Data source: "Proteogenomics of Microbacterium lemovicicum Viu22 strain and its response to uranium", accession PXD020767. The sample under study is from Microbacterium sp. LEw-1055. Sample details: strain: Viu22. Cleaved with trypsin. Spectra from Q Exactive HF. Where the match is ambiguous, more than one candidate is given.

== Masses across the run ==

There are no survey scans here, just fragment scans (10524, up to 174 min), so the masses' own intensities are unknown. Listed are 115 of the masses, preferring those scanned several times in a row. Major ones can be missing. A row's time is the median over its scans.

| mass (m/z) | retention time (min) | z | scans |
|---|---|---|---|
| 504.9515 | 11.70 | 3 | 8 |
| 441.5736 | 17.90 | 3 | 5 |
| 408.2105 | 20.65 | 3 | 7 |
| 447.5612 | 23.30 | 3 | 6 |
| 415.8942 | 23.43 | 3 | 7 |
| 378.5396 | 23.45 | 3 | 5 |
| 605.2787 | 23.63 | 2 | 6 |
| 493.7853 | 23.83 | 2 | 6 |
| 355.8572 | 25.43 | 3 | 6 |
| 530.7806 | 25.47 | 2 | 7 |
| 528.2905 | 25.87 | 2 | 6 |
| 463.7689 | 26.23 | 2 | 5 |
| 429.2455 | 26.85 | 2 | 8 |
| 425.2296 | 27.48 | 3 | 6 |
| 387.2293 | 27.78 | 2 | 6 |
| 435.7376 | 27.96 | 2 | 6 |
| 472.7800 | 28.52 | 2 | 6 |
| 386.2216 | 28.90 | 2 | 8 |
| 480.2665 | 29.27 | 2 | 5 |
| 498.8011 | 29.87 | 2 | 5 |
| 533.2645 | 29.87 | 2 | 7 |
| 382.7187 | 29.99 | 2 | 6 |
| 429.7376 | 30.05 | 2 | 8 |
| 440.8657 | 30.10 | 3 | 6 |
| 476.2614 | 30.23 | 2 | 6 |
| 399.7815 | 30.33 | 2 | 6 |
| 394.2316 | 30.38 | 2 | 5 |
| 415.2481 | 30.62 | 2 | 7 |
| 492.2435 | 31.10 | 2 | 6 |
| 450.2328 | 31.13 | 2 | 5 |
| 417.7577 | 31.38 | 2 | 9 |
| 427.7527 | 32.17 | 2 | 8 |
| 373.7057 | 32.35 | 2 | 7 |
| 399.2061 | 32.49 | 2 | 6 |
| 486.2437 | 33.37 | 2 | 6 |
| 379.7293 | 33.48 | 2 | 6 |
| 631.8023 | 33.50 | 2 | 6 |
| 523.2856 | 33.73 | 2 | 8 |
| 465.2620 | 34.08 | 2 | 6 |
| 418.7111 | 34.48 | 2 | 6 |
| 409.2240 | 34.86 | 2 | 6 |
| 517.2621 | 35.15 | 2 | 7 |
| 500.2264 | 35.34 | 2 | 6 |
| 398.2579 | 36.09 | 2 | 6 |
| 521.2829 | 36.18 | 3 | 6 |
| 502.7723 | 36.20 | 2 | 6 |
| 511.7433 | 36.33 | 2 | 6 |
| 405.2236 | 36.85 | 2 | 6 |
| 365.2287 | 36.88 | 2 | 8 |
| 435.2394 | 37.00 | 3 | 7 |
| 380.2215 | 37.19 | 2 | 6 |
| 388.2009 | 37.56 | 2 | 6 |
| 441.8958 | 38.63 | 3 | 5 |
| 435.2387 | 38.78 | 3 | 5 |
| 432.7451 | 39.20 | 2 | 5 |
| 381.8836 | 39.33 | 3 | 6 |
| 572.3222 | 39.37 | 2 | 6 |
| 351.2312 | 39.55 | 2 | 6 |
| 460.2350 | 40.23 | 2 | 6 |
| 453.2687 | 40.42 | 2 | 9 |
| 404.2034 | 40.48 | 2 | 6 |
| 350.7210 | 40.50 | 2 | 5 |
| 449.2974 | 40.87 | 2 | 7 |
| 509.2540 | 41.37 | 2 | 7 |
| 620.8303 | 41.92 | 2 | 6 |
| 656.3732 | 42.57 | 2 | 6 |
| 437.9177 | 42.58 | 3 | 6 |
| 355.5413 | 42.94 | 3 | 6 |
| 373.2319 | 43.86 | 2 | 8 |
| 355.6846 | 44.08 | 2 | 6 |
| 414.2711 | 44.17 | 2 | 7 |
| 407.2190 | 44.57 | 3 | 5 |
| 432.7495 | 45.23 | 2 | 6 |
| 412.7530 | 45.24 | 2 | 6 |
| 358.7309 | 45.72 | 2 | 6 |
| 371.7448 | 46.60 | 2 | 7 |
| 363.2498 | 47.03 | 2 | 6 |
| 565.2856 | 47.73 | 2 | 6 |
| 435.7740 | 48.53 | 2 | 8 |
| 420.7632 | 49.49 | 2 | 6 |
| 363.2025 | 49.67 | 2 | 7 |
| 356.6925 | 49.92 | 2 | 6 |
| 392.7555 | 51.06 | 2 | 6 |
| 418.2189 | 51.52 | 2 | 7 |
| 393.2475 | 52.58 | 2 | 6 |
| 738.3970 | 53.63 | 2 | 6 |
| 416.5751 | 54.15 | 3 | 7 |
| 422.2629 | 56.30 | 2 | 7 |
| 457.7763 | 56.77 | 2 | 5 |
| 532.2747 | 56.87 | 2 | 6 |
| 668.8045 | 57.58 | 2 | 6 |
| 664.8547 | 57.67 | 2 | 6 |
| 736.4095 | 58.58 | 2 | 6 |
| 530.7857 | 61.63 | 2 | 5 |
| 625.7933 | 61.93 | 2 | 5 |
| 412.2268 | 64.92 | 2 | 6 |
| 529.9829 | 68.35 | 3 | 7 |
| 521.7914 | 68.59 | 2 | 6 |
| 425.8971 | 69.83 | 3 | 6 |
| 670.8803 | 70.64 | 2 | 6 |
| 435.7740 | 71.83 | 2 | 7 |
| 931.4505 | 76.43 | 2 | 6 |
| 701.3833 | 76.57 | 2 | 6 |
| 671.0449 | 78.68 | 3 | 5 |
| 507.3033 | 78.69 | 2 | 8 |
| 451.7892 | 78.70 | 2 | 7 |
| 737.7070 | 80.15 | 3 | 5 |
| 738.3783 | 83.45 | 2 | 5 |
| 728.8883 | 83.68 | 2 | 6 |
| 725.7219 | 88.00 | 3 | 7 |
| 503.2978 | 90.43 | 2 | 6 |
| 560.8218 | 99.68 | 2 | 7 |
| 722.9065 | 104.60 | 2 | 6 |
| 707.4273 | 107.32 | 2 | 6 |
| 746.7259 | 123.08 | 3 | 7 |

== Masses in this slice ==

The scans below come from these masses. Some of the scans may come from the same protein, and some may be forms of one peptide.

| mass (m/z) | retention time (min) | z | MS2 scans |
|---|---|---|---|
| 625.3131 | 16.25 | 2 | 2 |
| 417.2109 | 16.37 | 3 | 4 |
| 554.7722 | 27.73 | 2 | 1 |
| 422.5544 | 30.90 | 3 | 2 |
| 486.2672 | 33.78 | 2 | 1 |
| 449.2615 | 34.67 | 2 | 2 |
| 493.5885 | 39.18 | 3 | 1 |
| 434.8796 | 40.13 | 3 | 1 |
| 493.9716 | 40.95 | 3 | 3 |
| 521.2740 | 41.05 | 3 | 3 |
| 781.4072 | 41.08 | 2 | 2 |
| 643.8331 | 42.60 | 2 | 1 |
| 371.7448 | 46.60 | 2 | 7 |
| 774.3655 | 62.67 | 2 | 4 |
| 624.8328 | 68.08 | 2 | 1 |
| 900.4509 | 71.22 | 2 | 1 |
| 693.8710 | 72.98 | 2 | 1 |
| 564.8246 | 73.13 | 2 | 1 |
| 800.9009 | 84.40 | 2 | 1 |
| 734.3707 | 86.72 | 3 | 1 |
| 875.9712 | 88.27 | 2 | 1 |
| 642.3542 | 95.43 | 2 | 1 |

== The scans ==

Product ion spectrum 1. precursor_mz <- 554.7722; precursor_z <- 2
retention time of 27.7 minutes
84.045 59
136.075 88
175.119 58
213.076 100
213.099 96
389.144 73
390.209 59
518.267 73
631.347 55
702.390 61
Possible peptides:
1. ENYALQSQR (99%)
Peaks accounted for: 84.045 -> immonium E-H2O; 136.075 -> immonium Y; 175.119 -> y1; 389.144 -> b3-H2O; 390.209 -> y3; 518.267 -> y4; 631.347 -> y5; 702.390 -> y6

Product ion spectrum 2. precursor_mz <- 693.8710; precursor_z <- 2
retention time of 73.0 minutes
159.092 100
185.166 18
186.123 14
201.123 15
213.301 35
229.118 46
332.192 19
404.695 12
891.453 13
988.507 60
Possible peptides:
1. VEGLPVASGSPAFR (60%)
Peaks accounted for: 201.123 -> a2; 229.118 -> b2; 891.453 -> y9; 988.507 -> y10

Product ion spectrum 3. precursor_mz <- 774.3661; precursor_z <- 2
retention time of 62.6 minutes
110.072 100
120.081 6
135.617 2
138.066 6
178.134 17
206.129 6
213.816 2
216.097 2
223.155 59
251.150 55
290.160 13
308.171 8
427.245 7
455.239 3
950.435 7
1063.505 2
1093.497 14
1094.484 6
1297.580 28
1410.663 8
Possible peptides:
1. HLGFPFRTEDNQS (90%)
Peaks accounted for: 110.072 -> immonium H; 120.081 -> immonium F; 216.097 -> y2-H2O; 223.155 -> a2; 251.150 -> b2; 290.160 -> b3-H2O; 308.171 -> b3; 427.245 -> a4; 455.239 -> b4; 1093.497 -> y9; 1297.580 -> y11; 1410.663 -> y12

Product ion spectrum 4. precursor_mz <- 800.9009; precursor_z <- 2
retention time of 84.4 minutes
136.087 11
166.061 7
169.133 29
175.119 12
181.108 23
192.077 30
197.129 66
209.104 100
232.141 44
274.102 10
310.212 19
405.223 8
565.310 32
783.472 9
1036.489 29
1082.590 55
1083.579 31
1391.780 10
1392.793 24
Possible peptides: unidentified

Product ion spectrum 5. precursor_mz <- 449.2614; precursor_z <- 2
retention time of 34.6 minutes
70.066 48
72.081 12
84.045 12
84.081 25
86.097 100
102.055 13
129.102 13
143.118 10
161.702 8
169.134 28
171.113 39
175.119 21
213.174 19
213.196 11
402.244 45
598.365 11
Possible peptides:
1. IGEPVGVAR (99%)
Peaks accounted for: 70.066 -> immonium P; 72.081 -> immonium V; 84.045 -> immonium E-H2O; 86.097 -> immonium L/I; 102.055 -> immonium E; 143.118 -> a2; 171.113 -> b2; 175.119 -> y1; 402.244 -> y4; 598.365 -> y6

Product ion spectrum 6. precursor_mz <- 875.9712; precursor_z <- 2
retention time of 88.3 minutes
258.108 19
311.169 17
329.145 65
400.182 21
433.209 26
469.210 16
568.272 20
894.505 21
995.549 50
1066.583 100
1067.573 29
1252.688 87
Possible peptides:
1. AAADAVSVATISGSIVYR (90%)
Peaks accounted for: 258.108 -> internal AAD; 329.145 -> b4; 400.182 -> b5; 568.272 -> b7-H2O; 894.505 -> y8; 995.549 -> y9; 1066.583 -> y10; 1252.688 -> y12

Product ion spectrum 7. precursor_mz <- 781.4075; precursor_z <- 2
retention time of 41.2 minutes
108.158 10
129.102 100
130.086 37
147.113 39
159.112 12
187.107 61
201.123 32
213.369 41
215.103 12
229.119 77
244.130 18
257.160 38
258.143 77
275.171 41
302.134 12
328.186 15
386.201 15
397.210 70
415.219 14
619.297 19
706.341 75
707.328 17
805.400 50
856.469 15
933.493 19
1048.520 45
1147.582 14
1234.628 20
Possible peptides:
1. LDVSVDKVSGSAEQK (99%)
Peaks accounted for: 129.102 -> y1-H2O; 130.086 -> y1-NH3; 147.113 -> y1; 159.112 -> internal VS-CO; 187.107 -> internal VS; 201.123 -> a2; 215.103 -> internal DV; 229.119 -> b2; 244.130 -> internal DK; 257.160 -> y2-H2O; 258.143 -> y2-NH3; 275.171 -> y2; 302.134 -> internal DVS; 328.186 -> b3; 386.201 -> y3-H2O; 397.210 -> b4-H2O; 415.219 -> b4; 619.297 -> y6; 706.341 -> y7; 805.400 -> y8; 856.469 -> b8; 933.493 -> y9; 1048.520 -> y10; 1147.582 -> y11; 1234.628 -> y12

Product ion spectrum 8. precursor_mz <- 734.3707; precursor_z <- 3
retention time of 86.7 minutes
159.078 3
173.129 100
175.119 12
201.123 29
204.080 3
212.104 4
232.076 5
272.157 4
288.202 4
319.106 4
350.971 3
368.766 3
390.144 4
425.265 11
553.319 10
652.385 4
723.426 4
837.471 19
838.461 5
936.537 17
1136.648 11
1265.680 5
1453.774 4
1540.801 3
Possible peptides:
1. TVASAC(cam)ASSTESIVNAVQHLR (98%)
Peaks accounted for: 159.078 -> internal AS; 173.129 -> a2; 175.119 -> y1; 201.123 -> b2; 204.080 -> internal AC(cam)-CO; 232.076 -> internal AC(cam); 272.157 -> b3; 288.202 -> y2; 319.106 -> internal SAC(cam); 390.144 -> internal ASAC(cam); 425.265 -> y3; 553.319 -> y4; 652.385 -> y5; 723.426 -> y6; 837.471 -> y7; 936.537 -> y8; 1136.648 -> y10; 1265.680 -> y11; 1453.774 -> y13; 1540.801 -> y14

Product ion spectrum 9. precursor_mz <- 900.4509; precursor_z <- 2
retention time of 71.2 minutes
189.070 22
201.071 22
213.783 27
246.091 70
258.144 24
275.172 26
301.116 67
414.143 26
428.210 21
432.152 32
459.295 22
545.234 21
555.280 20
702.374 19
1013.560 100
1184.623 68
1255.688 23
Possible peptides:
1. MGGADLAGNPTLQDAIQK (99%)
Peaks accounted for: 189.070 -> b2; 246.091 -> b3; 258.144 -> y2-NH3; 275.172 -> y2; 301.116 -> internal GGAD; 414.143 -> b5-H2O; 428.210 -> internal LQDA; 432.152 -> b5; 459.295 -> y4; 545.234 -> b6; 555.280 -> internal PTLQD; 702.374 -> y6; 1013.560 -> y9; 1184.623 -> y11; 1255.688 -> y12

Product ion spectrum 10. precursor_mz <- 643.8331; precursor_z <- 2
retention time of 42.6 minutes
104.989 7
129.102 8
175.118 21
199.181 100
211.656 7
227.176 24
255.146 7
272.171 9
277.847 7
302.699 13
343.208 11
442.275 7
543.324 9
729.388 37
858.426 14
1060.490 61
Possible peptides:
1. ILSDEGETVAPR (99%)
Peaks accounted for: 175.118 -> y1; 199.181 -> a2; 227.176 -> b2; 255.146 -> y2-NH3; 272.171 -> y2; 343.208 -> y3; 442.275 -> y4; 543.324 -> y5; 729.388 -> y7; 858.426 -> y8; 1060.490 -> y10

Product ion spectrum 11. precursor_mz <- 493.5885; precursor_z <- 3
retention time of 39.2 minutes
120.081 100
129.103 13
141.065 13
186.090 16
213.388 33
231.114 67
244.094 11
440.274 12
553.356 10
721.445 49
Possible peptides:
1. (pyro)-QFANEANPAIHRK (90%)
Peaks accounted for: 120.081 -> immonium F; 129.103 -> y1-H2O; 231.114 -> a2; 244.094 -> internal NE; 440.274 -> y3; 553.356 -> y4; 721.445 -> y6

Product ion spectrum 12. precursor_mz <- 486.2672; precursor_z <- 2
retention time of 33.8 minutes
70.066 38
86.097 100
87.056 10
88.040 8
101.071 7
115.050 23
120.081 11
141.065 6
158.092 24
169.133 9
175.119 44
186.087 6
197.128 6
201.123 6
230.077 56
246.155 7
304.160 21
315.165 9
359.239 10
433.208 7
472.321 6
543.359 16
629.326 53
Possible peptides:
1. ANQDAILAR (99%)
Peaks accounted for: 86.097 -> immonium L/I; 87.056 -> immonium N; 88.040 -> immonium D; 101.071 -> immonium Q; 158.092 -> a2; 175.119 -> y1; 186.087 -> b2; 246.155 -> y2; 359.239 -> y3; 472.321 -> y4; 543.359 -> y5

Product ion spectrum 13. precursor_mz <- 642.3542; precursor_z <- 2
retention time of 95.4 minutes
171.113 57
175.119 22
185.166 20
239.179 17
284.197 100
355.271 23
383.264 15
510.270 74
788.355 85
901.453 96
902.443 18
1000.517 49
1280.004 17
Possible peptides:
1. IGLVIYDTFSR (99%)
Peaks accounted for: 171.113 -> b2; 175.119 -> y1; 284.197 -> b3; 355.271 -> a4; 383.264 -> b4; 510.270 -> y4; 788.355 -> y6; 901.453 -> y7; 1000.517 -> y8

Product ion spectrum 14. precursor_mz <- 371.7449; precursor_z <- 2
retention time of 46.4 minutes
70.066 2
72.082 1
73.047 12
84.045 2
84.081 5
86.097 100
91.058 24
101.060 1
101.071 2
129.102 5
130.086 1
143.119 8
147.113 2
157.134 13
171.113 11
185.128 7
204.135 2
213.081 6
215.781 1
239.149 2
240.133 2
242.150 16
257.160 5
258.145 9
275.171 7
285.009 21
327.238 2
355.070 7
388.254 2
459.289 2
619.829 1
Possible peptides:
1. LGLAIQK (99%)
Peaks accounted for: 84.045 -> immonium Q-NH3; 84.081 -> immonium K-NH3; 86.097 -> immonium L/I; 101.071 -> immonium Q; 129.102 -> y1-H2O; 130.086 -> y1-NH3; 143.119 -> a2; 147.113 -> y1; 157.134 -> internal LA-CO; 171.113 -> b2; 185.128 -> internal LA; 242.150 -> internal IQ; 257.160 -> y2-H2O; 258.145 -> y2-NH3; 275.171 -> y2; 388.254 -> y3; 459.289 -> y4

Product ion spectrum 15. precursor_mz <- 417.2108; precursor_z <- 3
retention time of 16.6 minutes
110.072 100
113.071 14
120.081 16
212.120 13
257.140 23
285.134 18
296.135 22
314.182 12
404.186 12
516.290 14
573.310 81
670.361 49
Possible peptides:
1. GTHFHPGANVGR (90%)
Peaks accounted for: 110.072 -> immonium H; 120.081 -> immonium F; 257.140 -> internal HF-CO; 285.134 -> internal HF; 296.135 -> b3; 314.182 -> y3-NH3; 516.290 -> y5; 573.310 -> y6; 670.361 -> y7

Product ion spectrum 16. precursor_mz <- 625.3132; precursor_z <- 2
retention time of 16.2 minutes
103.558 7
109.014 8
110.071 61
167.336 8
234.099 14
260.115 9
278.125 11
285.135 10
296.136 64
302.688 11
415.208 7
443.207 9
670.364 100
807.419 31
Possible peptides:
1. GTHFHPGANVGR (90%)
Peaks accounted for: 110.071 -> immonium H; 278.125 -> b3-H2O; 285.135 -> internal HF; 296.136 -> b3; 415.208 -> a4; 443.207 -> b4; 670.364 -> y7; 807.419 -> y8

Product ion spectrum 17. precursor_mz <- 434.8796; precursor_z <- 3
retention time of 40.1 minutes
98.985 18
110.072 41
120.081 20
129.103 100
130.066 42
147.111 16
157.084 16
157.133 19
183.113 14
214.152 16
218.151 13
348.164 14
Possible peptides:
1. EVHSWNQGFAK (90%)
Peaks accounted for: 110.072 -> immonium H; 120.081 -> immonium F; 129.103 -> y1-H2O; 147.111 -> y1; 183.113 -> y3++; 218.151 -> y2; 348.164 -> b3-H2O

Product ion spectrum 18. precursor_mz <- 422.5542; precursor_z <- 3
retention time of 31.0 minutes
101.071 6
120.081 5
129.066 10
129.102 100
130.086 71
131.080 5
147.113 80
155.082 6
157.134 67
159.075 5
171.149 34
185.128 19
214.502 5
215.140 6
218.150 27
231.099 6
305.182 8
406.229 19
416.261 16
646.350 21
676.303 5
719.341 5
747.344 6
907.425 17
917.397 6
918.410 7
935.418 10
Possible peptides:
1. LAGADRFETSAK (90%)
Peaks accounted for: 101.071 -> internal AG-CO; 120.081 -> immonium F; 129.066 -> internal AG; 129.102 -> y1-H2O; 130.086 -> y1-NH3; 131.080 -> internal SA-CO; 147.113 -> y1; 157.134 -> a2; 159.075 -> internal SA; 185.128 -> b2; 218.150 -> y2; 231.099 -> internal ET; 305.182 -> y3; 406.229 -> y4

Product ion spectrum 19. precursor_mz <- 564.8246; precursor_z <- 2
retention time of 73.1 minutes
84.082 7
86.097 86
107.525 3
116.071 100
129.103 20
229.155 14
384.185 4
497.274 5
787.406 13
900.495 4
Possible peptides:
1. AGFKPAASGILP (90%)
Peaks accounted for: 84.082 -> immonium K-NH3; 86.097 -> immonium L/I; 116.071 -> y1; 229.155 -> y2; 384.185 -> internal PAASG; 497.274 -> internal PAASGI; 787.406 -> b9; 900.495 -> b10

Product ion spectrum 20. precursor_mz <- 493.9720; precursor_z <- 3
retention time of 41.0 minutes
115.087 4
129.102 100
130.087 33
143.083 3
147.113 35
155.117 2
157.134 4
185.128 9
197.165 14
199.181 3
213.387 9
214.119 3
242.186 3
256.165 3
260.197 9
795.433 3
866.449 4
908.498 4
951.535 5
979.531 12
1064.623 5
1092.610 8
Possible peptides: no peptide assigned

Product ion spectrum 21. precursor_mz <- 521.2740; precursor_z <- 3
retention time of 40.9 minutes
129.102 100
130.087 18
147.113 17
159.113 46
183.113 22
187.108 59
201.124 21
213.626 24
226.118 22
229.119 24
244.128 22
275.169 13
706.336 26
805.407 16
The same neutral mass as scan 7, at another charge and at about the same time. Shared peaks include scan 7's b2, y1, y2, y7 and y8.
Possible peptides:
1. LDVSVDKVSGSAEQK (90%)
Peaks accounted for: 129.102 -> y1-H2O; 130.087 -> y1-NH3; 147.113 -> y1; 201.124 -> a2; 226.118 -> internal VSG-H2O; 229.119 -> b2; 244.128 -> internal VSG; 275.169 -> y2; 706.336 -> y7; 805.407 -> y8

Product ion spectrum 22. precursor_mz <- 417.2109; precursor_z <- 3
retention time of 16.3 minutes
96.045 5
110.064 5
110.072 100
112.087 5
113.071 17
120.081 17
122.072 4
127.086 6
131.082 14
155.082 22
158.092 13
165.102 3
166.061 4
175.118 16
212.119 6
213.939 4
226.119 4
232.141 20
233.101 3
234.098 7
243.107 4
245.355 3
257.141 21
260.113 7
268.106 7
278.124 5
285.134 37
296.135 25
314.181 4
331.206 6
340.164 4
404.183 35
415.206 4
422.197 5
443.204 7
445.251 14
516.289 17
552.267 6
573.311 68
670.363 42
The same precursor as scan 15 and at about the same time. Recurring here: scan 15's b3, y5, y6 and y7.
Possible peptides:
1. GTHFHPGANVGR (99%)
Peaks accounted for: 110.072 -> immonium H; 112.087 -> immonium R-NH3; 120.081 -> immonium F; 127.086 -> internal PG-CO; 131.082 -> a2; 155.082 -> internal PG; 158.092 -> y1-NH3; 175.118 -> y1; 226.119 -> internal PGA; 232.141 -> y2; 243.107 -> internal GAN; 257.141 -> internal HF-CO; 278.124 -> b3-H2O; 285.134 -> internal HF; 296.135 -> b3; 314.181 -> y3-NH3; 331.206 -> y3; 340.164 -> internal PGAN; 415.206 -> a4; 443.204 -> b4; 445.251 -> y4; 516.289 -> y5; 573.311 -> y6; 670.363 -> y7

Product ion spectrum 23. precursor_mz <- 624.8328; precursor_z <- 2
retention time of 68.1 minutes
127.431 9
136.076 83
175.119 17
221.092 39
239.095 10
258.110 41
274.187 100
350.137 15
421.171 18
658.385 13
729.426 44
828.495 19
Possible peptides:
1. YGEAVAVGLDVR (99%)
Peaks accounted for: 136.076 -> immonium Y; 175.119 -> y1; 221.092 -> b2; 258.110 -> internal GEA; 274.187 -> y2; 350.137 -> b3; 421.171 -> b4; 658.385 -> y6; 729.426 -> y7; 828.495 -> y8

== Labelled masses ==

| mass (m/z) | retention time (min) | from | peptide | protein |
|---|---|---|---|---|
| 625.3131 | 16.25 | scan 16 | GTHFHPGANVGR | a variant or close relative of rpmA |
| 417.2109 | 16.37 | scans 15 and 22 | GTHFHPGANVGR | a variant or close relative of rpmA |
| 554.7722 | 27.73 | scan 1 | ENYALQSQR | - |
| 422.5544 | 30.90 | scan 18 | LAGADRFETSAK | - |
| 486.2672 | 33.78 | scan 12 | ANQDAILAR | - |
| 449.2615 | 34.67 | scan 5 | IGEPVGVAR | - |
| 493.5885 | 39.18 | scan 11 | (pyro)-QFANEANPAIHRK | - |
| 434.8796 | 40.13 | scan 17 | EVHSWNQGFAK | - |
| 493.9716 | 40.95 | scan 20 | unknown | - |
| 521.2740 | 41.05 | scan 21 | LDVSVDKVSGSAEQK | - |
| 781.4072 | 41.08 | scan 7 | LDVSVDKVSGSAEQK | - |
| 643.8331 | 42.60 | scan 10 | ILSDEGETVAPR | - |
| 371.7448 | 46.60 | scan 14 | LGLAIQK | - |
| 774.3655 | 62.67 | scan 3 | HLGFPFRTEDNQS | - |
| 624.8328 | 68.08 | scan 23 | YGEAVAVGLDVR | - |
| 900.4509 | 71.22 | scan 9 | MGGADLAGNPTLQDAIQK | - |
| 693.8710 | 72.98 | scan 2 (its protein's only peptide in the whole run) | VEGLPVASGSPAFR (uncertain) | Amidase (A0A4Y3QN07), if the peptide is right (rests on one peptide) |
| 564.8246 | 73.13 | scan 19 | AGFKPAASGILP | - |
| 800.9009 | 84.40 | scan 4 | unknown | - |
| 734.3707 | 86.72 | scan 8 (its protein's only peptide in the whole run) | TVASAC(cam)ASSTESIVNAVQHLR | 3-oxoacyl-[acyl-carrier-protein] synthase 2 (A0A4Y3QNB5) (rests on one peptide) |
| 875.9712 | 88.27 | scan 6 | AAADAVSVATISGSIVYR | - |
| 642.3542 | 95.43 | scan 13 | IGLVIYDTFSR | - |